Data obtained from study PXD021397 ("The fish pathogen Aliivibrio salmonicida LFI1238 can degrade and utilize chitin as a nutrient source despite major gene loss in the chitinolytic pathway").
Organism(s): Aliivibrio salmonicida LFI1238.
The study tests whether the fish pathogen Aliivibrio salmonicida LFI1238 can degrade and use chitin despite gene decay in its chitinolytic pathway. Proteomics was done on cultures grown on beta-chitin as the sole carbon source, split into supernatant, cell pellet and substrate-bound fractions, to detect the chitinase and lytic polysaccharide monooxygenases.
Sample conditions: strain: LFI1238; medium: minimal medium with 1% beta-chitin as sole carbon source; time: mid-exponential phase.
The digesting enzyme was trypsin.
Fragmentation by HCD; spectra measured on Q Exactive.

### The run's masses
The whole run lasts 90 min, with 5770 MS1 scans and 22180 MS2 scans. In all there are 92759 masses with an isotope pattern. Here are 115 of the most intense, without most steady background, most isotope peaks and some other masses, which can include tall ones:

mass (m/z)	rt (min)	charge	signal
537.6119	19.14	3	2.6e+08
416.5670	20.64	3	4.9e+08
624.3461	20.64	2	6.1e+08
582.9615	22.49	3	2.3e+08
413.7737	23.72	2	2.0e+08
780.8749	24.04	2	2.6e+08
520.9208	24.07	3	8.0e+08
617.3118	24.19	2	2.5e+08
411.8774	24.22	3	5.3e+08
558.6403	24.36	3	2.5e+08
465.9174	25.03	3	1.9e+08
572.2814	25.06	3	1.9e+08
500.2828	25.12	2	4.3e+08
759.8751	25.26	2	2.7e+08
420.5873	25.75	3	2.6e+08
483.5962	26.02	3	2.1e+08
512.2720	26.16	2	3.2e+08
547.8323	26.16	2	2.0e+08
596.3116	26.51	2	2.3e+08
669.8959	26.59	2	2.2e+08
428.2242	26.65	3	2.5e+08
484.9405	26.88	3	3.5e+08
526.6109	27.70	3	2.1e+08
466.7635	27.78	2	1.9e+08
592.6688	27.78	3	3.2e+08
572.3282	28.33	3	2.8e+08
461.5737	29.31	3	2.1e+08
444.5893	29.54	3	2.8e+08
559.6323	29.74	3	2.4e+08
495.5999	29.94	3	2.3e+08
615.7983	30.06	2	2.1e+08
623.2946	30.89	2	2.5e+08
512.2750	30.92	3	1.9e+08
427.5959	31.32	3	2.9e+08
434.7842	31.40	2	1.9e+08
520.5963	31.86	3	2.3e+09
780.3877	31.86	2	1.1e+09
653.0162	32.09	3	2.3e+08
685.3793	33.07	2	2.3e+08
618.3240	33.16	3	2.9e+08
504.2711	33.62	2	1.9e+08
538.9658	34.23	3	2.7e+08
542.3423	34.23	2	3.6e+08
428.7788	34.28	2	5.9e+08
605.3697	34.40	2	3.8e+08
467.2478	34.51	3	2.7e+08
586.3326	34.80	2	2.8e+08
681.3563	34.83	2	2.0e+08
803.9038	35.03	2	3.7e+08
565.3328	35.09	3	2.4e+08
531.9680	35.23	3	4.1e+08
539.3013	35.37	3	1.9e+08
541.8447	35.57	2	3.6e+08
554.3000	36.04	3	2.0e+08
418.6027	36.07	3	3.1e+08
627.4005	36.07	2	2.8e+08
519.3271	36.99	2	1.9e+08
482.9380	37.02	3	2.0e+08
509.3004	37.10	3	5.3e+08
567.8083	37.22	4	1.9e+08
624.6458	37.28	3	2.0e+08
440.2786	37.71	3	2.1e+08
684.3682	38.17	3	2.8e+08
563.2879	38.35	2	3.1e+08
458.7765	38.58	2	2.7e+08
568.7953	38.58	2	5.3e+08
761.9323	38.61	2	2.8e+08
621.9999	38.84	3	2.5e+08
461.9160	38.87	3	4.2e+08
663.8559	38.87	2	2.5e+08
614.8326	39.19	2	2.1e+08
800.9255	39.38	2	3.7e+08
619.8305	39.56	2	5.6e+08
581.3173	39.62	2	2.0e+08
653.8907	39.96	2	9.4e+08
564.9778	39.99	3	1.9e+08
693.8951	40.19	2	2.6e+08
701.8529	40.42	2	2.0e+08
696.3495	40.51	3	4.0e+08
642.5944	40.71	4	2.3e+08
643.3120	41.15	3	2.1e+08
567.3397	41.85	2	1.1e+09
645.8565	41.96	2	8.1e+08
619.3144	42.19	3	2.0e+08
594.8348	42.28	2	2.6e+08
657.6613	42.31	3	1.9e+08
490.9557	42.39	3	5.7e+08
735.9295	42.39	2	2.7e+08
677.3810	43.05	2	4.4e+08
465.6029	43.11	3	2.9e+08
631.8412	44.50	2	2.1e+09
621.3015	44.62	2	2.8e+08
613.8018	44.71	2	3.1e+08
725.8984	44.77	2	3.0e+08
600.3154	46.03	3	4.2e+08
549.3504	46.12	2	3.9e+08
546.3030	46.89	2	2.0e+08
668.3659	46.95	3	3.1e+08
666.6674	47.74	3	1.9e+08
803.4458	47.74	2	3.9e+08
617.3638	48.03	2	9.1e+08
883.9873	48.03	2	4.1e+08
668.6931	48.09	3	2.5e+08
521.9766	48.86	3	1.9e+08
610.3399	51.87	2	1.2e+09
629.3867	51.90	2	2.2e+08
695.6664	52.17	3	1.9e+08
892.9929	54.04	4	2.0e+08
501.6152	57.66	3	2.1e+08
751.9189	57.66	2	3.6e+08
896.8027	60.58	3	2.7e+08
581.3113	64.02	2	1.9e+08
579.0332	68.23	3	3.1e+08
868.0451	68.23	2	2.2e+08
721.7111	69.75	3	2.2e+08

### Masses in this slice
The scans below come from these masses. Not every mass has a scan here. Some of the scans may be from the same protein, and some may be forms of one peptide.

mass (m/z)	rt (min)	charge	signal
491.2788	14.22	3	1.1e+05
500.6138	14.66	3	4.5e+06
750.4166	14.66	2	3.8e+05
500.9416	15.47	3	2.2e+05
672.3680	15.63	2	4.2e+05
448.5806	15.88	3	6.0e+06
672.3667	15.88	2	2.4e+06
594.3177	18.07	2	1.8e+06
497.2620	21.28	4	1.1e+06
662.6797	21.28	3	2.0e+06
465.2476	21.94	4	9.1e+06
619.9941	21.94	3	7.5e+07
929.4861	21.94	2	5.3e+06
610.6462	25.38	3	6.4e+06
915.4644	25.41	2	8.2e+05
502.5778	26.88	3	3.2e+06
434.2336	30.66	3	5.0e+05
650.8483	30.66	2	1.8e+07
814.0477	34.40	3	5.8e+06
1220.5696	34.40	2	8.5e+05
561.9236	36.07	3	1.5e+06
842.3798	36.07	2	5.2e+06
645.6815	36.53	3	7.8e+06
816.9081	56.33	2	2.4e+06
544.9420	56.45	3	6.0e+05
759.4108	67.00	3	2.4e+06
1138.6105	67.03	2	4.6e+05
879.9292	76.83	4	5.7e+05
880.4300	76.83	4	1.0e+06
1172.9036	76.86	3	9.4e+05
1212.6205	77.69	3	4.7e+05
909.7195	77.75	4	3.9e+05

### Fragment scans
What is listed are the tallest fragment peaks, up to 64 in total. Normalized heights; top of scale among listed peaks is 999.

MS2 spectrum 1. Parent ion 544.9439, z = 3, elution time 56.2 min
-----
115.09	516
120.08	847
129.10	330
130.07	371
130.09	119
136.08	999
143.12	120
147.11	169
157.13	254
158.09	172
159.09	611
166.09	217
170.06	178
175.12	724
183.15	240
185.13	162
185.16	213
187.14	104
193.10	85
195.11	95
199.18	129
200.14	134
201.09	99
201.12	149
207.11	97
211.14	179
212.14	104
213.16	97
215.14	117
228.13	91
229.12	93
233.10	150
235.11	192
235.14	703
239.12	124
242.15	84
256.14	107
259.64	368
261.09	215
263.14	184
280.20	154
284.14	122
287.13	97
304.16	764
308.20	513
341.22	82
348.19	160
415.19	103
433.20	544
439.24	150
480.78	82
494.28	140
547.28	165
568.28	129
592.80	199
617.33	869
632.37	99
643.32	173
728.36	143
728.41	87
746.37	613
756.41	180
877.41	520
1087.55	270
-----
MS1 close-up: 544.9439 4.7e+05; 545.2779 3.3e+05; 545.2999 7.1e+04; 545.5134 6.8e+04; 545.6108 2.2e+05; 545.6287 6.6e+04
Explained peaks:
mz,ion
175.12,y1 +R
304.16,y2 +E
433.20,y3 +E
617.33,y5 +AI
746.37,y6 +E
877.41,y7 +M
592.80,y10²⁺ +PPI
263.14,b2 +YV
643.32,b5 +WPP
756.41,b6 +I
158.09,y1-NH3
287.13,y2-NH3
415.19,y3-H2O
728.36,y6-H2O
235.14,a2
728.41,a6
157.13,AI-CO internal
183.15,PI-CO internal
185.13,AI internal
195.11,PP internal
201.09,EA internal
211.14,PI internal
233.10,ME-CO internal
256.14,WP-CO internal
261.09,ME internal
284.14,WP internal
308.20,PPI internal
439.24,PPIM internal
494.28,WPPI internal
568.28,PPIME internal
136.08,immonium Y
159.09,immonium W
ID: YVWPPIMEAIEER [firm]

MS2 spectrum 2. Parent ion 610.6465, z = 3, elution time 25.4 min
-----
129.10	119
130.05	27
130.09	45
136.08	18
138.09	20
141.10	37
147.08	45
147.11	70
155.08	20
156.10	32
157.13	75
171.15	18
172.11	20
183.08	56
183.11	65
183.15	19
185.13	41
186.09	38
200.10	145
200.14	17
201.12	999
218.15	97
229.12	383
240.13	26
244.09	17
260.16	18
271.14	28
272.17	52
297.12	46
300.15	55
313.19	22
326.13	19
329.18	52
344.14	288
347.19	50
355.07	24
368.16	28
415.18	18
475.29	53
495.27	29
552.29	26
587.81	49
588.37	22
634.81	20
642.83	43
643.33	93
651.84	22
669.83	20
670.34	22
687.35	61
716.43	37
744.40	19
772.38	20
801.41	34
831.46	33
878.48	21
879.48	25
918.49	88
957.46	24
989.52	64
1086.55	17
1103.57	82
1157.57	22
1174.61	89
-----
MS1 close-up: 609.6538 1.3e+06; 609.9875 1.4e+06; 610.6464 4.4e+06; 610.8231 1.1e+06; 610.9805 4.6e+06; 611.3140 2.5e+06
Explained peaks:
mz,ion
147.11,y1 +K
218.15,y2 +A
347.19,y3 +E
475.29,y4 +K
588.37,y5 +L
716.43,y6 +Q
831.46,y7 +D
918.49,y8 +S
989.52,y9 +A
495.27,y9²⁺
1103.57,y10 +N
552.29,y10²⁺
1174.61,y11 +A
587.81,y11²⁺
651.84,y12²⁺ +Q
687.35,y13²⁺ +A
801.41,y15²⁺ +DL
229.12,b2 +DL
344.14,b3 +D
129.10,y1-H2O
130.09,y1-NH3
200.14,y2-H2O
329.18,y3-H2O
1086.55,y10-NH3
1157.57,y11-NH3
642.83,y12-H2O²⁺
643.33,y12-NH3²⁺
326.13,b3-H2O
201.12,a2
157.13,LA-CO internal
172.11,AQ-CO internal
185.13,LA internal
186.09,AN internal
200.10,AQ internal
244.09,DQ internal
271.14,AQA internal
300.15,DLA internal
313.19,LAQ internal
ID: DLDLAQANASDQLKEAK [firm]

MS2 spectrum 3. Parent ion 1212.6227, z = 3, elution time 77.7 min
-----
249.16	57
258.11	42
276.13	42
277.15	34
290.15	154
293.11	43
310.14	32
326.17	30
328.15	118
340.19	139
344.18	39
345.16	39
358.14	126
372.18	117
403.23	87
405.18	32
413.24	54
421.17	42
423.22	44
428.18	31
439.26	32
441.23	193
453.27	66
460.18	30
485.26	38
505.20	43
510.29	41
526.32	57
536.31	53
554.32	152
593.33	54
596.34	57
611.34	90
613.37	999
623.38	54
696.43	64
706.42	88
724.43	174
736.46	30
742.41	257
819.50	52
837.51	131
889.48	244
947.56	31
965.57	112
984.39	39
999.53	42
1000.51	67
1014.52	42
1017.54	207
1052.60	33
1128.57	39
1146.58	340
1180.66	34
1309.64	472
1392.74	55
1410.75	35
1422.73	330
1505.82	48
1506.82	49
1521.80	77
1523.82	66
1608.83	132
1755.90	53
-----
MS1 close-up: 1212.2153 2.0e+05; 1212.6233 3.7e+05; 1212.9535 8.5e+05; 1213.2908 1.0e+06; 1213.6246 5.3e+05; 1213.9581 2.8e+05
Explained peaks:
mz,ion
290.15,y2 +DR
403.23,y3 +L
613.37,y5 +PL
742.41,y6 +E
889.48,y7 +F
1017.54,y8 +Q
1146.58,y9 +E
1309.64,y10 +Y
1422.73,y11 +L
1521.80,y12 +V
1608.83,y13 +S
1755.90,y14 +F
328.15,b3 +TPE
441.23,b4 +L
554.32,b5 +I
611.34,b6 +G
724.43,b7 +L
837.51,b8 +L
965.57,b9 +Q
1052.60,b10 +S
1180.66,b11 +Q
1410.75,b13 +ET
1523.82,b14 +I
596.34,y5-NH3
999.53,y8-H2O
1000.51,y8-NH3
1128.57,y9-H2O
310.14,b3-H2O
423.22,b4-H2O
536.31,b5-H2O
593.33,b6-H2O
706.42,b7-H2O
819.50,b8-H2O
947.56,b9-H2O
1392.74,b13-H2O
1505.82,b14-H2O
413.24,a4
526.32,a5
696.43,a7
249.16,LY-CO internal
258.11,QE internal
276.13,QF internal
277.15,LY internal
293.11,YE internal
326.17,ETI-H2O internal
340.19,PEL internal
344.18,ETI internal
358.14,NDQ internal
405.18,EQF internal
421.17,YEQ internal
439.26,PLLD internal
453.27,PELI internal
505.20,NDQF internal
510.29,PELIG internal
623.38,PELIGL internal
1506.82,b14-H2O 13C
ID: TPELIGLLQSQETINDQFSVLYEQFEPLLDR [firm]

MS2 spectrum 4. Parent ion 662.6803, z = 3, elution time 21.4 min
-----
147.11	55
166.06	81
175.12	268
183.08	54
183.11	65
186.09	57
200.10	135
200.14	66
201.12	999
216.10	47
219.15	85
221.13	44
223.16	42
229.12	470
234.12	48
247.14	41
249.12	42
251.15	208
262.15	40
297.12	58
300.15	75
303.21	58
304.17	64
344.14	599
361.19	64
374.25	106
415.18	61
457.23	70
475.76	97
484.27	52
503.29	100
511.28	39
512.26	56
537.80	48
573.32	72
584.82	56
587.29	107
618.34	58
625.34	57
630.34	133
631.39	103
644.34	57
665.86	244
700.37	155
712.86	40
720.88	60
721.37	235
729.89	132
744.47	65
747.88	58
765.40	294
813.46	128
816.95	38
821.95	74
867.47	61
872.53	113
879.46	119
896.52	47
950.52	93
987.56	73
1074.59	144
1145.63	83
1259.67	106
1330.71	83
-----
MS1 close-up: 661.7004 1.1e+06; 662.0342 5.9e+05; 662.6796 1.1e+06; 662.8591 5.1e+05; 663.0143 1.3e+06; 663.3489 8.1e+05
Against scan 2, this peptide measures about 156.10 Da heavier. Recurring here: scan 2's b2 and b3. Moved by the same mass: scan 2's y1 to 303.21 (y2 here), y2 to 374.25 (y3 here), y3 to 503.29 (y4 here), y4 to 631.39 (y5 here), y5 to 744.47 (y6 here).
Explained peaks:
mz,ion
175.12,y1 +R
303.21,y2 +K
374.25,y3 +A
503.29,y4 +E
631.39,y5 +K
744.47,y6 +L
872.53,y7 +Q
987.56,y8 +D
1074.59,y9 +S
537.80,y9²⁺
1145.63,y10 +A
573.32,y10²⁺
1259.67,y11 +N
630.34,y11²⁺
1330.71,y12 +A
665.86,y12²⁺
729.89,y13²⁺ +Q
765.40,y14²⁺ +A
821.95,y15²⁺ +L
879.46,y16²⁺ +D
229.12,b2 +DL
344.14,b3 +D
457.23,b4 +L
720.88,y13-H2O²⁺
721.37,y13-NH3²⁺
201.12,a2
186.09,AN internal
200.10,AQ internal
200.14,AK internal
300.15,DLA internal
ID: DLDLAQANASDQLKEAKR [firm]
Likely co-fragmented peptide: GVFAHLLHTSSR [z=2] - y2 262.15, b3 304.17, b5 512.26, y5 587.29, b6 625.34, y6 700.37, y7 813.46, y8 950.52

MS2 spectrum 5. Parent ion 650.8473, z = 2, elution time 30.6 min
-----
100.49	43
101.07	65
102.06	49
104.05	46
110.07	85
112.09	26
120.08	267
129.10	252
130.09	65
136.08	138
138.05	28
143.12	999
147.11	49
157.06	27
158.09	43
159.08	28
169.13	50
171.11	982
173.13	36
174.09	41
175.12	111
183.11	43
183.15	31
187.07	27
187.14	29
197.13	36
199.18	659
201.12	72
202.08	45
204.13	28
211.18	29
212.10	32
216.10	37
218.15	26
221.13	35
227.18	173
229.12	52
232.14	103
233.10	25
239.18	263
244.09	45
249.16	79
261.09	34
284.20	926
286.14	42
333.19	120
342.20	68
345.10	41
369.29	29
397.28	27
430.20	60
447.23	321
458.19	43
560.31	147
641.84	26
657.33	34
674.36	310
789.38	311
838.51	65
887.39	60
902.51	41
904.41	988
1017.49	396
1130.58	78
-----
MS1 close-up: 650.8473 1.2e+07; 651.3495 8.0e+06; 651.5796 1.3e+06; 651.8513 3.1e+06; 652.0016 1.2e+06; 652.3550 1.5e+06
Explained peaks:
mz,ion
175.12,y1 +R
232.14,y2 +G
333.19,y3 +T
447.23,y4 +N
560.31,y5 +I
674.36,y6 +N
789.38,y7 +D
904.41,y8 +D
1017.49,y9 +I
1130.58,y10 +L
171.11,b2 +GI
284.20,b3 +L
397.28,b4 +I
158.09,y1-NH3
430.20,y4-NH3
657.33,y6-NH3
887.39,y8-NH3
143.12,a2
369.29,a4
641.84,prec-H2O²⁺
159.08,TG internal
199.18,IL-CO internal
201.12,ID-CO internal
216.10,NT internal
227.18,IL internal
229.12,ID internal
342.20,LID internal
345.10,DDN internal
458.19,IDDN internal
112.09,immonium R-NH3
ID: GILIDDNINTGR [firm]

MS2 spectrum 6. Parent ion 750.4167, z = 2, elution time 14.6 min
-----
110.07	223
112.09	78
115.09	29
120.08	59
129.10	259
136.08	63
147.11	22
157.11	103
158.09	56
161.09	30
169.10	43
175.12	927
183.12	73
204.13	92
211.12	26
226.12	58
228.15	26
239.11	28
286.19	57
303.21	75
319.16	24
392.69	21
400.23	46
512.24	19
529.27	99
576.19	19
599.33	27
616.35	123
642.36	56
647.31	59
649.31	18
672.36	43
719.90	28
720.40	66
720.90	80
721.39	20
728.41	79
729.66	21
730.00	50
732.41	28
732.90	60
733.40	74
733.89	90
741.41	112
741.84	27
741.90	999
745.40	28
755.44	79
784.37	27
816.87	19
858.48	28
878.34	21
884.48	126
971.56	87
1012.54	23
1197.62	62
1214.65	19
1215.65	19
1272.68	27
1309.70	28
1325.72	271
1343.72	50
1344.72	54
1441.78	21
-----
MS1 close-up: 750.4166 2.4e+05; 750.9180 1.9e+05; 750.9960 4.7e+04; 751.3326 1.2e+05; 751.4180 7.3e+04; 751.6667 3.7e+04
Explained peaks:
mz,ion
175.12,y1 +R
303.21,y2 +K
616.35,y5 +QAN
745.40,y6 +E
858.48,y7 +I
971.56,y8 +I
1272.68,y11 +ATE
1343.72,y12 +A
672.36,y12²⁺
228.15,b2 +RA
400.23,b4 +AT
529.27,b5 +E
642.36,b6 +I
755.44,b7 +I
884.48,b8 +E
1012.54,b9 +Q
1197.62,b11 +AN
1325.72,b12 +K
157.11,y1-H2O
158.09,y1-NH3
286.19,y2-NH3
599.33,y5-NH3
211.12,b2-NH3
512.24,b5-NH3
741.41,prec-H2O²⁺
741.90,prec-NH3²⁺
112.09,immonium R-NH3
1344.72,y12 13C
ID: RAATEIIEQANKR [firm]

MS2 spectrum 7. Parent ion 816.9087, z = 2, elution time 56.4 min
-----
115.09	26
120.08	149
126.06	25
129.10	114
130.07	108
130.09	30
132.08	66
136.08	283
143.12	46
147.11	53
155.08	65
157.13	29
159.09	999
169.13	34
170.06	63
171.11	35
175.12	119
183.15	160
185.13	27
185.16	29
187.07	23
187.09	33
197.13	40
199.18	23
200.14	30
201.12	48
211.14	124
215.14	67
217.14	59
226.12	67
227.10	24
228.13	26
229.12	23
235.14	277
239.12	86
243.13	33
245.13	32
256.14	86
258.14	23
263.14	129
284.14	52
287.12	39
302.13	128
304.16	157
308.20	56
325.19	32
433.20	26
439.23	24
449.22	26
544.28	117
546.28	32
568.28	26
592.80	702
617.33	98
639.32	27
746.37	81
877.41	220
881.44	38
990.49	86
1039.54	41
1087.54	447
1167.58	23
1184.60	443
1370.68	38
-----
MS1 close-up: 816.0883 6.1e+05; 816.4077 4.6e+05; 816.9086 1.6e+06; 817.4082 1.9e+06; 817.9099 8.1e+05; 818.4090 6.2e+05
Same neutral mass as scan 1, in a different charge state and at about the same time. Recurring here: scan 1's b2, y1, y2, y3, y5, y6, y7 and y10²⁺.
Explained peaks:
mz,ion
175.12,y1 +R
304.16,y2 +E
433.20,y3 +E
617.33,y5 +AI
746.37,y6 +E
877.41,y7 +M
990.49,y8 +I
544.28,y9²⁺ +P
1184.60,y10 +P
592.80,y10²⁺
1370.68,y11 +W
263.14,b2 +YV
449.22,b3 +W
546.28,b4 +P
1167.58,y10-NH3
245.13,b2-H2O
235.14,a2
157.13,AI-CO internal
183.15,PI-CO internal
185.13,AI internal
211.14,PI internal
215.14,IE-CO internal
243.13,IE internal
256.14,WP-CO internal
284.14,WP internal
308.20,PPI internal
439.23,PPIM internal
568.28,PPIME internal
639.32,PPIMEA internal
136.08,immonium Y
159.09,immonium W
ID: YVWPPIMEAIEER [firm]

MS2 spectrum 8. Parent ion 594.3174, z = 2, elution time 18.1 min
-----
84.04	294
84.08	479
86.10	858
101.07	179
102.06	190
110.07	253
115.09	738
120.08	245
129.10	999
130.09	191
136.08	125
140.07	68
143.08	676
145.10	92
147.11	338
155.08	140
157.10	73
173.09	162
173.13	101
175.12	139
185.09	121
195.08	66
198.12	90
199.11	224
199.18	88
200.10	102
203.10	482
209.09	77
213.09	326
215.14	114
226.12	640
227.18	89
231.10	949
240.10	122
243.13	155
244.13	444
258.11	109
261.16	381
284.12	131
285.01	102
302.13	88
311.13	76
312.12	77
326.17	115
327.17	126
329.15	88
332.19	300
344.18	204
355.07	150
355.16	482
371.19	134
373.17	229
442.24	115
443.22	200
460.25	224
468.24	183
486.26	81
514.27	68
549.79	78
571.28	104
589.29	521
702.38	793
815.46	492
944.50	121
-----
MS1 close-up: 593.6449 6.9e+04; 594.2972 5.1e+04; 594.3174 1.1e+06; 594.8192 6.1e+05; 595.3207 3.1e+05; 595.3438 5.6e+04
Explained peaks:
mz,ion
147.11,y1 +K
261.16,y2 +N
332.19,y3 +A
460.25,y4 +Q
589.29,y5 +E
702.38,y6 +I
815.46,y7 +I
944.50,y8 +E
143.08,b2 +AA
244.13,b3 +T
373.17,b4 +E
486.26,b5 +I
129.10,y1-H2O
130.09,y1-NH3
442.24,y4-H2O
443.22,y4-NH3
571.28,y5-H2O
514.27,y9-H2O²⁺
549.79,y10-H2O²⁺
226.12,b3-H2O
355.16,b4-H2O
468.24,b5-H2O
115.09,a2
145.10,AT-CO internal
155.08,AT-H2O internal
173.09,AT internal
199.18,II-CO internal
200.10,QA internal
203.10,TE-CO internal
213.09,TE-H2O internal
215.14,EI-CO internal
227.18,II internal
231.10,TE internal
240.10,EQ-H2O internal
243.13,EI internal
258.11,EQ internal
284.12,ATE-H2O internal
302.13,ATE internal
311.13,EQA-H2O internal
326.17,TEI-H2O internal
329.15,EQA internal
344.18,TEI internal
371.19,IEQ internal
84.04,immonium E-H2O
84.08,immonium K-NH3
86.10,immonium L/I
101.07,immonium Q
102.06,immonium E
ID: AATEIIEQANK [firm]

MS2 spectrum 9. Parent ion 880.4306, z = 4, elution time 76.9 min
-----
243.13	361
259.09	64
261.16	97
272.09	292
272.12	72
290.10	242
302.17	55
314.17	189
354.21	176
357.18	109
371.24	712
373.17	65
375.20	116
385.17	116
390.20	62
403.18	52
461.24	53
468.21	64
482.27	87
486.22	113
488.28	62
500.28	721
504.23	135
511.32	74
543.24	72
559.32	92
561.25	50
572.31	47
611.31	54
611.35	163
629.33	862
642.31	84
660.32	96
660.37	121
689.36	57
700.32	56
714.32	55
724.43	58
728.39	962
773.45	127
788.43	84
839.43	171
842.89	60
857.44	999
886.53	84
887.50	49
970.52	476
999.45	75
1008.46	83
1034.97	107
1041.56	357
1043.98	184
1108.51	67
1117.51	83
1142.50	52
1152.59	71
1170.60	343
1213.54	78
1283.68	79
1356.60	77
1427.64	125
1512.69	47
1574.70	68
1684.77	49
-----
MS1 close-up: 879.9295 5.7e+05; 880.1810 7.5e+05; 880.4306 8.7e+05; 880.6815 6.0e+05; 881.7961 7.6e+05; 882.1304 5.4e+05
Explained peaks:
mz,ion
371.24,y3 +PVR
500.28,y4 +E
629.33,y5 +E
728.39,y6 +V
857.44,y7 +E
970.52,y8 +L
1041.56,y9 +A
1170.60,y10 +E
1283.68,y11 +I
290.10,b3 +SDS
403.18,b4 +L
504.23,b5 +T
561.25,b6 +G
660.32,b7 +V
1008.46,b19²⁺
1043.98,b20²⁺ +A
1117.51,b21²⁺ +F
354.21,y3-NH3
482.27,y4-H2O
611.31,y5-H2O
839.43,y7-H2O
1152.59,y10-H2O
272.09,b3-H2O
385.17,b4-H2O
486.22,b5-H2O
543.24,b6-H2O
642.31,b7-H2O
999.45,b19-H2O²⁺
1034.97,b20-H2O²⁺
1108.51,b21-H2O²⁺
243.13,IE internal
259.09,EE internal
261.16,FI internal
272.12,GVD internal
302.17,SLT internal
314.17,VDV internal
373.17,TGVD internal
390.20,FIE internal
461.24,IEAF internal
ID: SDSLTGVDVNNDGIRDDIEAFIEALEVEEPVR via the M+2 peak [firm]

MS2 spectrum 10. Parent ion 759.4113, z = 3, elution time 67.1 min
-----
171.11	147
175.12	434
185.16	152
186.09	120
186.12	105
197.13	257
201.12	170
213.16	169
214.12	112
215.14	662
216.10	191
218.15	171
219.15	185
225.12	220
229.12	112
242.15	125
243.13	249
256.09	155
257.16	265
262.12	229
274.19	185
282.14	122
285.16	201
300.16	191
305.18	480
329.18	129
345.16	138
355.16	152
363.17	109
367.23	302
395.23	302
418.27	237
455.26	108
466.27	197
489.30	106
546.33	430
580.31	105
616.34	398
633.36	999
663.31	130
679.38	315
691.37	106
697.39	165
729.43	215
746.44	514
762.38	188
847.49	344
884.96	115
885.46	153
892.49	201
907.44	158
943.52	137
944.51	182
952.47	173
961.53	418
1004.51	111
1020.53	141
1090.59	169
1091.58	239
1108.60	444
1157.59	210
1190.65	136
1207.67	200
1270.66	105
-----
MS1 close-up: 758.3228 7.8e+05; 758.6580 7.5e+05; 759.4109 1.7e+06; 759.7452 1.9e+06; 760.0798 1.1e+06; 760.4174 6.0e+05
Explained peaks:
mz,ion
218.15,y2 +AK
305.18,y3 +S
418.27,y4 +L
489.30,y5 +A
546.33,y6 +G
633.36,y7 +S
746.44,y8 +L
847.49,y9 +T
961.53,y10 +N
1108.60,y11 +F
1207.67,y12 +V
243.13,b2 +EI
300.16,b3 +G
697.39,b7
201.12,y2-NH3
943.52,y10-H2O
944.51,y10-NH3
1090.59,y11-H2O
1091.58,y11-NH3
225.12,b2-H2O
282.14,b3-H2O
395.23,b4-H2O
466.27,b5-H2O
580.31,b6-H2O
679.38,b7-H2O
952.47,b10-H2O
215.14,a2
171.11,IG internal
186.09,AN internal
186.12,NV-CO internal
214.12,NV internal
216.10,NT internal
242.15,GLA internal
262.12,FN internal
285.16,ANV internal
329.18,NTL internal
345.16,FNT-H2O internal
363.17,FNT internal
ID: EIGLANVGESVVFNTLSGALSAK [firm]

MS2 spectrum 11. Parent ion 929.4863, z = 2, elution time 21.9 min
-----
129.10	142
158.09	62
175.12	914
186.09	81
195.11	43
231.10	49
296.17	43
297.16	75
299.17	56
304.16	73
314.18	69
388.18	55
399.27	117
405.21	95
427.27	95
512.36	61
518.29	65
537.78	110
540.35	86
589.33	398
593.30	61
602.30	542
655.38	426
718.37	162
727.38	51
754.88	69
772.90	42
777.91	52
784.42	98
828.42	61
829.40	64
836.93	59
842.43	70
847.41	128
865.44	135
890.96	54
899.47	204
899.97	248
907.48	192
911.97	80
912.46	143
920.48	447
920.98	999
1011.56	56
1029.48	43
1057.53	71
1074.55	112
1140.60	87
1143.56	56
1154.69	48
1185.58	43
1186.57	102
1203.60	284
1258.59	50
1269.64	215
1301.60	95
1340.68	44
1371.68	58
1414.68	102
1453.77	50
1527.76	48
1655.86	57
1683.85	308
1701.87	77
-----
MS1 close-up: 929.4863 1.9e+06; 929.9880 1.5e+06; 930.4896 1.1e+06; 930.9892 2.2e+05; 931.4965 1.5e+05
Explained peaks:
mz,ion
175.12,y1 +R
304.16,y2 +E
405.21,y3 +T
518.29,y4 +L
589.33,y5 +A
718.37,y6 +E
847.41,y7 +E
1074.55,y9 +AR
537.78,y9²⁺
1203.60,y10 +E
602.30,y10²⁺
772.90,y13²⁺ +ILD
836.93,y14²⁺ +Q
865.44,y15²⁺ +G
314.18,b3 +KGQ
427.27,b4 +I
540.35,b5 +L
655.38,b6 +D
784.42,b7 +E
1011.56,b9 +AR
1140.60,b10 +E
1269.64,b11 +E
1340.68,b12 +A
1453.77,b13 +L
727.38,b13²⁺
777.91,b14²⁺ +T
1683.85,b15 +E
842.43,b15²⁺
158.09,y1-NH3
388.18,y3-NH3
829.40,y7-H2O
1057.53,y9-NH3
1185.58,y10-H2O
1186.57,y10-NH3
593.30,y10-H2O²⁺
1301.60,y11-NH3
1414.68,y12-NH3
1527.76,y13-NH3
828.42,y14-NH3²⁺
296.17,b3-H2O
297.16,b3-NH3
399.27,a4
512.36,a5
1655.86,a15
920.48,prec-H2O²⁺
920.98,prec-NH3²⁺
186.09,GQ internal
231.10,TE internal
299.17,GQI internal
ID: KGQILDEAREEALTER [firm]

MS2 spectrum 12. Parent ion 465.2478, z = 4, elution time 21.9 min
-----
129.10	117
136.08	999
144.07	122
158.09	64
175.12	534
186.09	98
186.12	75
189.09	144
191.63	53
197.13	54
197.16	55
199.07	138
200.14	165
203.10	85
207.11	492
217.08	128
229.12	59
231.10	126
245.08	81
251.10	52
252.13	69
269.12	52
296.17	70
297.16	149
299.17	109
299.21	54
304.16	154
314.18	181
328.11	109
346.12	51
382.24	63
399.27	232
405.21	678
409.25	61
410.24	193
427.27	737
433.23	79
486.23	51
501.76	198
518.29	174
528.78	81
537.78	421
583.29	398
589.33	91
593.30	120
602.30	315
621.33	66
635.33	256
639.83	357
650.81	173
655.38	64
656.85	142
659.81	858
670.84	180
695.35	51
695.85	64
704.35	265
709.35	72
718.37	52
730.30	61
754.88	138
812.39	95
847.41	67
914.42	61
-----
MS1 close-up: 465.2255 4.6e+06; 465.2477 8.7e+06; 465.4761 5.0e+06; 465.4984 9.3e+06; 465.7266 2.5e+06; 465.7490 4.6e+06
Same neutral mass as scan 11, in a different charge state and at about the same time. Shared peaks include scan 11's y2, y3, y4, y5, y6, y7, y9²⁺ and y10²⁺.
Explained peaks:
mz,ion
175.12,y1 +R
304.16,y2 +E
405.21,y3 +T
518.29,y4 +L
589.33,y5 +A
718.37,y6 +E
847.41,y7 +E
537.78,y9²⁺ +AR
602.30,y10²⁺ +E
659.81,y11²⁺ +D
186.12,b2 +KG
314.18,b3 +Q
427.27,b4 +I
655.38,b6 +LD
635.33,b11²⁺
670.84,b12²⁺ +A
158.09,y1-NH3
528.78,y9-H2O²⁺
593.30,y10-H2O²⁺
650.81,y11-H2O²⁺
296.17,b3-H2O
297.16,b3-NH3
409.25,b4-H2O
410.24,b4-NH3
399.27,a4
186.09,GQ internal
203.10,TE-CO internal
217.08,DE-CO internal
229.12,LD internal
231.10,TE internal
245.08,DE internal
299.17,GQI internal
486.23,EARE internal
ID: KGQILDEAREEALTER [firm]

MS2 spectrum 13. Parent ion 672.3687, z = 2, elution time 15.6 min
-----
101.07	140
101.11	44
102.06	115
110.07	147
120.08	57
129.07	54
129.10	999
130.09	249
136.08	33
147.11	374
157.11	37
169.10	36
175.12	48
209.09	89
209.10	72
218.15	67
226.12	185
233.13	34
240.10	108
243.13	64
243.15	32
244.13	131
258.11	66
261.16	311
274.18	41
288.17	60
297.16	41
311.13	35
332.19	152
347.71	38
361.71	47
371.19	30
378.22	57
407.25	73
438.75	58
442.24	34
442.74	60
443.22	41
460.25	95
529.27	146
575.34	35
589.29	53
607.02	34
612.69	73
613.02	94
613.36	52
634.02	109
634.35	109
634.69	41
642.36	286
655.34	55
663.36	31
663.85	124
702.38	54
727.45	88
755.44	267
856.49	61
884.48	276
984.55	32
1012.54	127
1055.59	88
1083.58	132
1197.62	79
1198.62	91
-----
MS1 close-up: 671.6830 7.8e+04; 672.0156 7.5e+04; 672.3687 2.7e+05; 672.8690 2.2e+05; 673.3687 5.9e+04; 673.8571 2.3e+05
Compared with scan 6, the neutral mass is about 156.10 Da lighter. Shared peaks include scan 6's b5, b6, b7, b8, b9 and b11. Moved by the same mass: scan 6's y2 to 147.11 (y1 here), y5 to 460.25 (y4 here), y6 to 589.29 (y5 here), y7 to 702.38 (y6 here).
Explained peaks:
mz,ion
147.11,y1 +K
261.16,y2 +N
332.19,y3 +A
460.25,y4 +Q
589.29,y5 +E
702.38,y6 +I
529.27,b5
642.36,b6 +I
755.44,b7 +I
378.22,b7²⁺
884.48,b8 +E
442.74,b8²⁺
1012.54,b9 +Q
1083.58,b10 +A
1197.62,b11 +N
129.10,y1-H2O
130.09,y1-NH3
243.15,y2-H2O
244.13,y2-NH3
442.24,y4-H2O
443.22,y4-NH3
727.45,a7
856.49,a8
984.55,a9
1055.59,a10
663.36,prec-H2O²⁺
663.85,prec-NH3²⁺
240.10,EQ-H2O internal
243.13,EI internal
258.11,EQ internal
371.19,IEQ internal
101.07,immonium Q
101.11,immonium K
102.06,immonium E
1198.62,b11 13C
ID: RAATEIIEQANK [firm]

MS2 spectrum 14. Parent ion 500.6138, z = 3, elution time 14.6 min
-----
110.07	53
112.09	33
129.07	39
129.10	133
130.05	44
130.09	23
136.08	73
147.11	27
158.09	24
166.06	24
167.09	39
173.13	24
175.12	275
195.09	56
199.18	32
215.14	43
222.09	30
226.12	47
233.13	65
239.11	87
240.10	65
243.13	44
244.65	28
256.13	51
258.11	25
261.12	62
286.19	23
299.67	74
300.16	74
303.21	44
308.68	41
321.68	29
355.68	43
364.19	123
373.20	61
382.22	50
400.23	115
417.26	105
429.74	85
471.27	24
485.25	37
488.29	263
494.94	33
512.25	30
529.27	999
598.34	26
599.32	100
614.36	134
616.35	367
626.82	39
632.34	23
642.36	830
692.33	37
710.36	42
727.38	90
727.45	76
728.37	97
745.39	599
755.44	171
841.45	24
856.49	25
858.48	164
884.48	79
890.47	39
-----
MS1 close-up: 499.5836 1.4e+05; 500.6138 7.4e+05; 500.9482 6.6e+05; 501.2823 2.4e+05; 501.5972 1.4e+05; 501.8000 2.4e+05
Same neutral mass as scan 6, in a different charge state and at about the same time. Recurring here: that scan's b6, b7, b8, y1, y2, y5, y6 and y7.
Explained peaks:
mz,ion
175.12,y1 +R
303.21,y2 +K
417.26,y3 +N
488.29,y4 +A
244.65,y4²⁺
616.35,y5 +Q
308.68,y5²⁺
745.39,y6 +E
373.20,y6²⁺
858.48,y7 +I
429.74,y7²⁺
400.23,b4
529.27,b5 +E
642.36,b6 +I
321.68,b6²⁺
755.44,b7 +I
884.48,b8 +E
158.09,y1-NH3
286.19,y2-NH3
471.27,y4-NH3
300.16,y5-NH3²⁺
727.38,y6-H2O
728.37,y6-NH3
364.19,y6-H2O²⁺
841.45,y7-NH3
382.22,b4-H2O
512.25,b5-NH3
256.13,b5-H2O²⁺
614.36,a6
727.45,a7
856.49,a8
215.14,EI-CO internal
240.10,EQ-H2O internal
243.13,EI internal
258.11,EQ internal
112.09,immonium R-NH3
ID: RAATEIIEQANKR [firm]

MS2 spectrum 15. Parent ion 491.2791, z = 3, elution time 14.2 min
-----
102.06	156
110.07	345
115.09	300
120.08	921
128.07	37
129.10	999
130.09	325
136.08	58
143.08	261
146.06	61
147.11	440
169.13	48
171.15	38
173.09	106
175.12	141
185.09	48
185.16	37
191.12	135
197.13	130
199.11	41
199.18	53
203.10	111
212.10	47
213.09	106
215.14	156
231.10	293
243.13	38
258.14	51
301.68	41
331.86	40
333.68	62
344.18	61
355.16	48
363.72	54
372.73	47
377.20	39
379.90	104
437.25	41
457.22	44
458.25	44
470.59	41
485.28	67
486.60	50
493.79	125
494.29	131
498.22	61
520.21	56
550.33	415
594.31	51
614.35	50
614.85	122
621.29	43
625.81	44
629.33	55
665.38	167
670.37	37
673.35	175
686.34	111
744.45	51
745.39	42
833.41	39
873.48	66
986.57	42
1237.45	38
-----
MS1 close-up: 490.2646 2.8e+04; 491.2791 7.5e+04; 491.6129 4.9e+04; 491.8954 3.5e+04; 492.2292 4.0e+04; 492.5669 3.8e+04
Relative to scan 8, this peptide measures about 284.20 Da heavier. The peaks in common include scan 8's b2 and y1. Shifted by that mass: scan 8's y4 to 744.45 (y6 here), y5 to 873.48 (y7 here), y6 to 986.57 (y8 here).
Explained peaks:
mz,ion
147.11,y1 +K
744.45,y6
372.73,y6²⁺
873.48,y7 +E
437.25,y7²⁺
986.57,y8 +I
493.79,y8²⁺
550.33,y9²⁺ +I
614.85,y10²⁺ +E
665.38,y11²⁺ +T
143.08,b2 +AA
129.10,y1-H2O
130.09,y1-NH3
355.16,b4-H2O
115.09,a2
485.28,prec-H2O³⁺
344.18,TEI internal
102.06,immonium E
494.29,y8²⁺ 13C
ID: AATEIIEQANKRK [firm]

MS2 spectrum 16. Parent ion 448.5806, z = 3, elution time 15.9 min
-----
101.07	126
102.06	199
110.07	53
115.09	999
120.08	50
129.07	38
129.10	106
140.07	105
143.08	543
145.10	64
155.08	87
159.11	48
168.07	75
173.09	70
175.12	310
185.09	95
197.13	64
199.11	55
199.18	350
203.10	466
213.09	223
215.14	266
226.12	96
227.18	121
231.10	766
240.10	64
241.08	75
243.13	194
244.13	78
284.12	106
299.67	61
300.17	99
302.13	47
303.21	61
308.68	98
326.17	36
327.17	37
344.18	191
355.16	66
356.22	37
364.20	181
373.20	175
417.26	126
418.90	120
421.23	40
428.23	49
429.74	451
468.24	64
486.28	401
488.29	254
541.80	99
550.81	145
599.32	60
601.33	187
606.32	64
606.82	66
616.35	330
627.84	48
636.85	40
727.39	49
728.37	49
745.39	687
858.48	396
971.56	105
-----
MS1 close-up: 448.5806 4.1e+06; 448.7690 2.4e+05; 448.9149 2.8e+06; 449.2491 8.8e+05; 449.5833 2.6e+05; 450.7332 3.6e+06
Relative to scan 15, this peptide measures about 128.10 Da lighter. Recurring here: scan 15's b2. Shifted by that mass, divided by the ion's charge: that scan's y6 to 616.35 (y5 here), y6²⁺ to 308.68 (y5²⁺ here), y7 to 745.39 (y6 here), y7²⁺ to 373.20 (y6²⁺ here), y8 to 858.48 (y7 here).
Explained peaks:
mz,ion
175.12,y1 +R
303.21,y2 +K
417.26,y3 +N
488.29,y4 +A
616.35,y5 +Q
308.68,y5²⁺
745.39,y6 +E
373.20,y6²⁺
858.48,y7 +I
429.74,y7²⁺
971.56,y8 +I
486.28,y8²⁺
550.81,y9²⁺ +E
601.33,y10²⁺ +T
636.85,y11²⁺ +A
143.08,b2 +AA
244.13,b3 +T
599.32,y5-NH3
300.17,y5-NH3²⁺
727.39,y6-H2O
364.20,y6-H2O²⁺
421.23,y7-NH3²⁺
541.80,y9-H2O²⁺
627.84,y11-H2O²⁺
226.12,b3-H2O
355.16,b4-H2O
468.24,b5-H2O
115.09,a2
145.10,AT-CO internal
155.08,AT-H2O internal
173.09,AT internal
199.18,II-CO internal
203.10,TE-CO internal
213.09,TE-H2O internal
215.14,EI-CO internal
227.18,II internal
231.10,TE internal
243.13,EI internal
284.12,ATE-H2O internal
302.13,ATE internal
326.17,TEI-H2O internal
344.18,TEI internal
356.22,EII internal
101.07,immonium Q
102.06,immonium E
ID: AATEIIEQANKR [firm]

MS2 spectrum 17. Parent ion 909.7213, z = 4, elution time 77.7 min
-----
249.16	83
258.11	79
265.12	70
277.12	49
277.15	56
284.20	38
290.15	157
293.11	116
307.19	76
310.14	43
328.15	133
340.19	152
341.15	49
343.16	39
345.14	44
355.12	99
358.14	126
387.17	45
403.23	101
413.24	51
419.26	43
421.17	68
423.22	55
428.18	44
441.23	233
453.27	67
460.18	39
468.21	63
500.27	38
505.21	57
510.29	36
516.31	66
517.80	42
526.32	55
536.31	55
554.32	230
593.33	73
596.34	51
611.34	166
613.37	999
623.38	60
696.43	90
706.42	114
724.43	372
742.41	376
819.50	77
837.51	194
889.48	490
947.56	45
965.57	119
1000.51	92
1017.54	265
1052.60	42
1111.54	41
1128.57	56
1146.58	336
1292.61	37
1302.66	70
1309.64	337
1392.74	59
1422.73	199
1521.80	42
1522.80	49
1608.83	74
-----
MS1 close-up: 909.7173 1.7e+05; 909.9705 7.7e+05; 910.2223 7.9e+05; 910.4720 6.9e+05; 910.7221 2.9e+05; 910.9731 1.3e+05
The same neutral mass as scan 3, in a different charge state and at about the same time. Recurring here: scan 3's y6, y7, y8, y9, y10, y11, y12 and y13.
Explained peaks:
mz,ion
290.15,y2 +DR
403.23,y3 +L
516.31,y4 +L
613.37,y5 +P
307.19,y5²⁺
742.41,y6 +E
889.48,y7 +F
1017.54,y8 +Q
1146.58,y9 +E
1309.64,y10 +Y
1422.73,y11 +L
1521.80,y12 +V
1608.83,y13 +S
328.15,b3 +TPE
441.23,b4 +L
554.32,b5 +I
611.34,b6 +G
724.43,b7 +L
837.51,b8 +L
965.57,b9 +Q
1052.60,b10 +S
596.34,y5-NH3
1000.51,y8-NH3
500.27,y8-H2O²⁺
1128.57,y9-H2O
310.14,b3-H2O
423.22,b4-H2O
536.31,b5-H2O
593.33,b6-H2O
706.42,b7-H2O
819.50,b8-H2O
947.56,b9-H2O
1392.74,b13-H2O
413.24,a4
526.32,a5
696.43,a7
249.16,LY-CO internal
258.11,QE internal
265.12,YE-CO internal
277.12,FE internal
277.15,LY internal
284.20,LIG internal
293.11,YE internal
340.19,PEL internal
343.16,IND internal
345.14,SQE internal
358.14,NDQ internal
421.17,YEQ internal
453.27,PELI internal
505.21,NDQF internal
510.29,PELIG internal
623.38,PELIGL internal
1522.80,y12 13C
ID: TPELIGLLQSQETINDQFSVLYEQFEPLLDR [firm]

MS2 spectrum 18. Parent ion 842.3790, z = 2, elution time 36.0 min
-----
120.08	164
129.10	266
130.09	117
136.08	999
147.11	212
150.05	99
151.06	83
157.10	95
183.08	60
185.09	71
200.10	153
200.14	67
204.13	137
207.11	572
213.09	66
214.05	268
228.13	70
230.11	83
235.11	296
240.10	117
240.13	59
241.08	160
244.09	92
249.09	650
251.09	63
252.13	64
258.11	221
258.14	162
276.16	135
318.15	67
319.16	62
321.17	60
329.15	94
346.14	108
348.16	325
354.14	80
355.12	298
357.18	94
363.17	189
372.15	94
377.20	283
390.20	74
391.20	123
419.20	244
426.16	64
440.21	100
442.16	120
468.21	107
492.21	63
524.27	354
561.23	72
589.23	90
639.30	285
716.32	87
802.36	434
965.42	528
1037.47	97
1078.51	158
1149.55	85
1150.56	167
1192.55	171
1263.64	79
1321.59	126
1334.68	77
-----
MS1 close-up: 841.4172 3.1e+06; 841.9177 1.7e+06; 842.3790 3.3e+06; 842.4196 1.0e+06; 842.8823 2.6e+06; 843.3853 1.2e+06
Explained peaks:
mz,ion
147.11,y1 +K
276.16,y2 +E
377.20,y3 +T
524.27,y4 +F
639.30,y5 +D
802.36,y6 +Y
965.42,y7 +Y
1078.51,y8 +L
1192.55,y9 +N
1321.59,y10 +E
235.11,b2 +YA
363.17,b3 +Q
492.21,b4 +E
129.10,y1-H2O
130.09,y1-NH3
258.14,y2-H2O
716.32,y11-H2O²⁺
346.14,b3-NH3
589.23,b5-NH3
207.11,a2
200.10,AQ internal
200.14,NL-CO internal
228.13,NL internal
230.11,QE-CO internal
240.10,QE-H2O internal
244.09,EN internal
258.11,QE internal
329.15,AQE internal
354.14,QEN-H2O internal
357.18,ENL internal
372.15,QEN internal
391.20,NLY internal
426.16,YDF internal
442.16,YYD internal
120.08,immonium F
136.08,immonium Y
ID: YAQENLYYDFTEK [firm]

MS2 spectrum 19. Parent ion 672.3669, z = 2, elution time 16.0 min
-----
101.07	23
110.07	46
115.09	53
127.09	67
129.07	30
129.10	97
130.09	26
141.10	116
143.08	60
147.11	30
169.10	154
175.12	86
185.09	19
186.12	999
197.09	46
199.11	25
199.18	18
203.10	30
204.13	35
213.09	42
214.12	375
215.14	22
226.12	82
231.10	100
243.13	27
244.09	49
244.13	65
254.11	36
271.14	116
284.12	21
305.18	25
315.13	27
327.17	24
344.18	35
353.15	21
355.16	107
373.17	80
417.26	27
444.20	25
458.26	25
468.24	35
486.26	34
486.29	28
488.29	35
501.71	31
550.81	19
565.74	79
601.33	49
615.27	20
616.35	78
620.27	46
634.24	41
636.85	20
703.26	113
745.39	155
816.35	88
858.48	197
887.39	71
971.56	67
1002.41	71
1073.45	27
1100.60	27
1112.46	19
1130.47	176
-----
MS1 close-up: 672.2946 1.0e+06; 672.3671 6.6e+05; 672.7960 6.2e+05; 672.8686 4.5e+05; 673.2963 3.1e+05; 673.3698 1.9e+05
The same neutral mass as scan 16, in a different charge state and at about the same time. The peaks in common include scan 16's y5, y6, y7, y8, y8²⁺, y9²⁺, y10²⁺ and y11²⁺.
Explained peaks:
mz,ion
175.12,y1 +R
417.26,y3 +NK
488.29,y4 +A
616.35,y5 +Q
745.39,y6 +E
858.48,y7 +I
971.56,y8 +I
486.29,y8²⁺
1100.60,y9 +E
550.81,y9²⁺
601.33,y10²⁺ +T
636.85,y11²⁺ +A
143.08,b2 +AA
244.13,b3 +T
373.17,b4 +E
486.26,b5 +I
226.12,b3-H2O
355.16,b4-H2O
468.24,b5-H2O
115.09,a2
458.26,a5
344.18,TEI internal
101.07,immonium Q
ID: AATEIIEQANKR [firm]

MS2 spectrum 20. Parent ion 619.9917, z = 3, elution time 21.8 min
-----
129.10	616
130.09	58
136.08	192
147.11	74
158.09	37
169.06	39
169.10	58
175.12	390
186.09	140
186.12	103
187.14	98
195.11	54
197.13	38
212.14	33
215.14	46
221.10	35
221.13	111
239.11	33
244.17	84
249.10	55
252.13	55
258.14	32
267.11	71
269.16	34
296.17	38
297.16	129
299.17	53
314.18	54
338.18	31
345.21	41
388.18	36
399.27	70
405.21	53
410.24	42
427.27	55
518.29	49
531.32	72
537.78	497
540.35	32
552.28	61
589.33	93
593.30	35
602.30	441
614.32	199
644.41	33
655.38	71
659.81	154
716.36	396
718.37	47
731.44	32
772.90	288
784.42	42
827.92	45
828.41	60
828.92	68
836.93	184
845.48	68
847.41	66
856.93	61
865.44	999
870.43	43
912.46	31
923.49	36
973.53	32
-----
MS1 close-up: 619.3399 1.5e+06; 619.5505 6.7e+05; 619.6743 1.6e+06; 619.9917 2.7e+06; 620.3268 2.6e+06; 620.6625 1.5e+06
Same neutral mass as scan 11, at another charge and at about the same time. The peaks in common include that scan's y5, y6, y7, y9²⁺, y10²⁺, y13²⁺, y14²⁺ and y15²⁺.
Explained peaks:
mz,ion
175.12,y1 +R
405.21,y3 +TE
518.29,y4 +L
589.33,y5 +A
718.37,y6 +E
847.41,y7 +E
537.78,y9²⁺ +AR
602.30,y10²⁺ +E
659.81,y11²⁺ +D
716.36,y12²⁺ +L
772.90,y13²⁺ +I
836.93,y14²⁺ +Q
865.44,y15²⁺ +G
186.12,b2 +KG
314.18,b3 +Q
427.27,b4 +I
540.35,b5 +L
655.38,b6 +D
784.42,b7 +E
158.09,y1-NH3
388.18,y3-NH3
593.30,y10-H2O²⁺
827.92,y14-H2O²⁺
828.41,y14-NH3²⁺
856.93,y15-NH3²⁺
169.10,b2-NH3
296.17,b3-H2O
297.16,b3-NH3
410.24,b4-NH3
399.27,a4
614.32,prec-NH3³⁺
186.09,GQ internal
187.14,LT-CO internal
197.13,LT-H2O internal
215.14,LT internal
299.17,GQI internal
ID: KGQILDEAREEALTER [firm]
Likely co-fragmented peptide: TFQTHSPIVNSIEVKR [z=3] - y4 531.32, y5 644.41, y6 731.44, y7 845.48, b8 912.46

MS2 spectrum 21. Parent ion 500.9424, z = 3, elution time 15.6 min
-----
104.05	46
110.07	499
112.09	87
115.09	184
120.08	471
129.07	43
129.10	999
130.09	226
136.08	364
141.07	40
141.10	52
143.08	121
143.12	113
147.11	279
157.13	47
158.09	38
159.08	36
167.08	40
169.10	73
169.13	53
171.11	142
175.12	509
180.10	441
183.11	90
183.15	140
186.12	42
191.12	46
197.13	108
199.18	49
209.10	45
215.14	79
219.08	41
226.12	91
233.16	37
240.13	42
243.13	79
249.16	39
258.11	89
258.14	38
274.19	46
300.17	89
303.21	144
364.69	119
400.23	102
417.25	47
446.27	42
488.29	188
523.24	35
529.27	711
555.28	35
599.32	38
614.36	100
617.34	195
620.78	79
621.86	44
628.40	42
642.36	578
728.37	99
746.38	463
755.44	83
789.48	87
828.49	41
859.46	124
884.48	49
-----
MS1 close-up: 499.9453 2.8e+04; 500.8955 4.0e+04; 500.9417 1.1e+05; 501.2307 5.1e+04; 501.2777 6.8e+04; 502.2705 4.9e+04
Compared with scan 14, this peptide measures about 0.99 Da heavier. The peaks in common include scan 14's b5, b6, b7, b8, y1, y2, y3 and y4. Shifted by that mass: that scan's y5 to 617.34, y6 to 746.38, y7 to 859.46.
Explained peaks:
mz,ion
175.12,y1 +R
303.21,y2 +K
417.25,y3 +N
488.29,y4 +A
617.34,y5 +Q[+0.9840]
746.38,y6 +E
859.46,y7 +I
400.23,b4
529.27,b5 +E
642.36,b6 +I
755.44,b7 +I
884.48,b8 +E
158.09,y1-NH3
728.37,y6-H2O
364.69,y6-H2O²⁺
614.36,a6
112.09,immonium R-NH3
ID: RAATEIIEQ[+0.9840]ANKR [firm]

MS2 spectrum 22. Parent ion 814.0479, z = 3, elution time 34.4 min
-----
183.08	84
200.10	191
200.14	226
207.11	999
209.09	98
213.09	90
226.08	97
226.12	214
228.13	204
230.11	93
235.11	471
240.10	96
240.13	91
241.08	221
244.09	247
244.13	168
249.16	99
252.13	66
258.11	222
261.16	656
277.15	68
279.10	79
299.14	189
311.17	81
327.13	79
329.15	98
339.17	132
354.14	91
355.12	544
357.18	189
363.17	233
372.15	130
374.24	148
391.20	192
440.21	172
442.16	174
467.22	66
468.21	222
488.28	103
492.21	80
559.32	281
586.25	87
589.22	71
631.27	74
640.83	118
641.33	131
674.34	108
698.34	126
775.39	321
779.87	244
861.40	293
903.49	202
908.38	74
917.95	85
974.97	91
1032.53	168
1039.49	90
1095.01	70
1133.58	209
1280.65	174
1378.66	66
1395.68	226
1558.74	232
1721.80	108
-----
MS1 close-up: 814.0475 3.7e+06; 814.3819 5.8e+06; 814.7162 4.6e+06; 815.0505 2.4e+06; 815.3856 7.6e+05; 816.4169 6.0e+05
Against scan 18, this peptide measures about 756.38 Da heavier. The peaks in common include scan 18's b2, b3 and b4. Moved by the same mass: that scan's y1 to 903.49 (y8 here), y2 to 1032.53 (y9 here), y3 to 1133.58 (y10 here), y4 to 1280.65 (y11 here), y5 to 1395.68 (y12 here).
Explained peaks:
mz,ion
261.16,y2 +NK
374.24,y3 +I
488.28,y4 +N
559.32,y5 +A
674.34,y6 +D
775.39,y7 +T
903.49,y8 +K
1032.53,y9 +E
1133.58,y10 +T
1280.65,y11 +F
640.83,y11²⁺
1395.68,y12 +D
698.34,y12²⁺
1558.74,y13 +Y
779.87,y13²⁺
1721.80,y14 +Y
861.40,y14²⁺
917.95,y15²⁺ +L
974.97,y16²⁺ +N
1039.49,y17²⁺ +E
235.11,b2 +YA
363.17,b3 +Q
492.21,b4 +E
244.13,y2-NH3
1378.66,y12-NH3
1095.01,y18-NH3²⁺
589.22,b5-NH3
207.11,a2
200.10,AQ internal
200.14,NL-CO internal
226.08,EN-H2O internal
228.13,NL internal
230.11,QE-CO internal
240.10,QE-H2O internal
244.09,EN internal
249.16,LY-CO internal
258.11,QE internal
277.15,LY internal
279.10,YD internal
299.14,YY-CO internal
327.13,YY internal
329.15,AQE internal
339.17,ENL-H2O internal
354.14,QEN-H2O internal
357.18,ENL internal
372.15,QEN internal
391.20,NLY internal
442.16,YYD internal
641.33,y11²⁺ 13C
ID: YAQENLYYDFTEKTDANINK [firm]

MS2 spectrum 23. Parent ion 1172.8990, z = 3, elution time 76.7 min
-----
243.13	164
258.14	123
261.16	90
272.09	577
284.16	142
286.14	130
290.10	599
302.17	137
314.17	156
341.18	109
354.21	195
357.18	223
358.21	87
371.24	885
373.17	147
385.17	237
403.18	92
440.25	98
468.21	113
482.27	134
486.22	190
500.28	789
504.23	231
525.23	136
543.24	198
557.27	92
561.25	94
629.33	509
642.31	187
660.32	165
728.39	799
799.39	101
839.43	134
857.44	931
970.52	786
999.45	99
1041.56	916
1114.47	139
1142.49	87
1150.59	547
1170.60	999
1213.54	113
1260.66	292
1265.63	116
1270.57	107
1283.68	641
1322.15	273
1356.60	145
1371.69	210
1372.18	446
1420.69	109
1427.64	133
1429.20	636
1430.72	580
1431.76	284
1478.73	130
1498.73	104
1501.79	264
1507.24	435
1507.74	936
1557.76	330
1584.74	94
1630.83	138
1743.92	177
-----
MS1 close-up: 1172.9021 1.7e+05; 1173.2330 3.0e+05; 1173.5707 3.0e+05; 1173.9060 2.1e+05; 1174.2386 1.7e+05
Explained peaks:
mz,ion
371.24,y3 +PVR
500.28,y4 +E
629.33,y5 +E
728.39,y6 +V
857.44,y7 +E
970.52,y8 +L
1041.56,y9 +A
1170.60,y10 +E
1283.68,y11 +I
1501.79,y13 +AF
1630.83,y14 +E
1743.92,y15 +I
1150.59,y20²⁺
1322.15,y23²⁺ +NND
1371.69,y24²⁺ +V
1429.20,y25²⁺ +D
1478.73,y26²⁺ +V
1507.24,y27²⁺ +G
1557.76,y28²⁺ +T
290.10,b3 +SDS
403.18,b4 +L
504.23,b5 +T
561.25,b6 +G
660.32,b7 +V
354.21,y3-NH3
482.27,y4-H2O
839.43,y7-H2O
1420.69,y25-NH3²⁺
1498.73,y27-NH3²⁺
272.09,b3-H2O
385.17,b4-H2O
486.22,b5-H2O
543.24,b6-H2O
642.31,b7-H2O
999.45,b19-H2O²⁺
243.13,IE internal
258.14,TGV internal
261.16,FI internal
284.16,SLT-H2O internal
286.14,DGI internal
302.17,SLT internal
314.17,VDV internal
373.17,TGVD internal
1372.18,y24²⁺ 13C
1507.74,y27²⁺ 13C
ID: SDSLTGVDVNNDGIRDDIEAFIEALEVEEPVR [good]

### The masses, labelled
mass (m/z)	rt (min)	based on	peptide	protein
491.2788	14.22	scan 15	AATEIIEQANKRK	atpF
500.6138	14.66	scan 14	RAATEIIEQANKR	atpF
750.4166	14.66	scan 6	RAATEIIEQANKR	atpF
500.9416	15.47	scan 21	RAATEIIEQ[+0.9840]ANKR	atpF
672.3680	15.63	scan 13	RAATEIIEQANK	atpF
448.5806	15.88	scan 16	AATEIIEQANKR	atpF
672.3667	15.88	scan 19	AATEIIEQANKR	atpF
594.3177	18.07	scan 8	AATEIIEQANK	atpF
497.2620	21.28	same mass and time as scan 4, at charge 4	DLDLAQANASDQLKEAKR	atpF
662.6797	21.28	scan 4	DLDLAQANASDQLKEAKR	atpF
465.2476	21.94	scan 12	KGQILDEAREEALTER	atpF
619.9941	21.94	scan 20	KGQILDEAREEALTER	atpF
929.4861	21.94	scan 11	KGQILDEAREEALTER	atpF
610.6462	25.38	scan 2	DLDLAQANASDQLKEAK	atpF
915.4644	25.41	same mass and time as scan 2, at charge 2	DLDLAQANASDQLKEAK	atpF
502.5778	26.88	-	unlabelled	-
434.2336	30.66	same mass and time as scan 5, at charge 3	GILIDDNINTGR	Lipoprotein (B6EP90)
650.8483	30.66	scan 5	GILIDDNINTGR	Lipoprotein (B6EP90)
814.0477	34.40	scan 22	YAQENLYYDFTEKTDANINK	Lipoprotein (B6EP90)
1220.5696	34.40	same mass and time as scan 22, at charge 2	YAQENLYYDFTEKTDANINK	Lipoprotein (B6EP90)
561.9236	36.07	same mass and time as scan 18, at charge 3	YAQENLYYDFTEK	Lipoprotein (B6EP90)
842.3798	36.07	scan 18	YAQENLYYDFTEK	Lipoprotein (B6EP90)
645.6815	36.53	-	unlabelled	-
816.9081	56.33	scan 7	YVWPPIMEAIEER	atpF
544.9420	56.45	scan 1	YVWPPIMEAIEER	atpF
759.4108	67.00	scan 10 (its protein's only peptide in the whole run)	EIGLANVGESVVFNTLSGALSAK	Phenazine biosynthesis-like protein (B6EL91) (rests on one peptide)
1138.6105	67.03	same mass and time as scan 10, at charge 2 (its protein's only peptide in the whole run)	EIGLANVGESVVFNTLSGALSAK	Phenazine biosynthesis-like protein (B6EL91) (rests on one peptide)
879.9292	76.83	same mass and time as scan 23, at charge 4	SDSLTGVDVNNDGIRDDIEAFIEALEVEEPVR	Lipoprotein (B6EP90)
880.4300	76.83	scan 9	SDSLTGVDVNNDGIRDDIEAFIEALEVEEPVR via the M+2 peak	Lipoprotein (B6EP90)
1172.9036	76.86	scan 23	SDSLTGVDVNNDGIRDDIEAFIEALEVEEPVR	Lipoprotein (B6EP90)
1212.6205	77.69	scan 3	TPELIGLLQSQETINDQFSVLYEQFEPLLDR	Lipoprotein (B6EP90)
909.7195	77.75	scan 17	TPELIGLLQSQETINDQFSVLYEQFEPLLDR	Lipoprotein (B6EP90)

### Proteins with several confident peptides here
- Scans 1, 2, 4, 6, 7, 8, 11, 12, 13, 14, 15, 16, 19, 20 and 21: 9 peptides of ATP synthase subunit b (atpF, B6EHU1). These scans cover residues 24-36 and 53-98 of its 156 residues.
- Scans 3, 5, 9, 17, 18, 22 and 23: 5 peptides of Lipoprotein (VSAL_I0132, B6EP90). These scans cover residues 37-99, 108-127 and 146-157 of its 196 residues.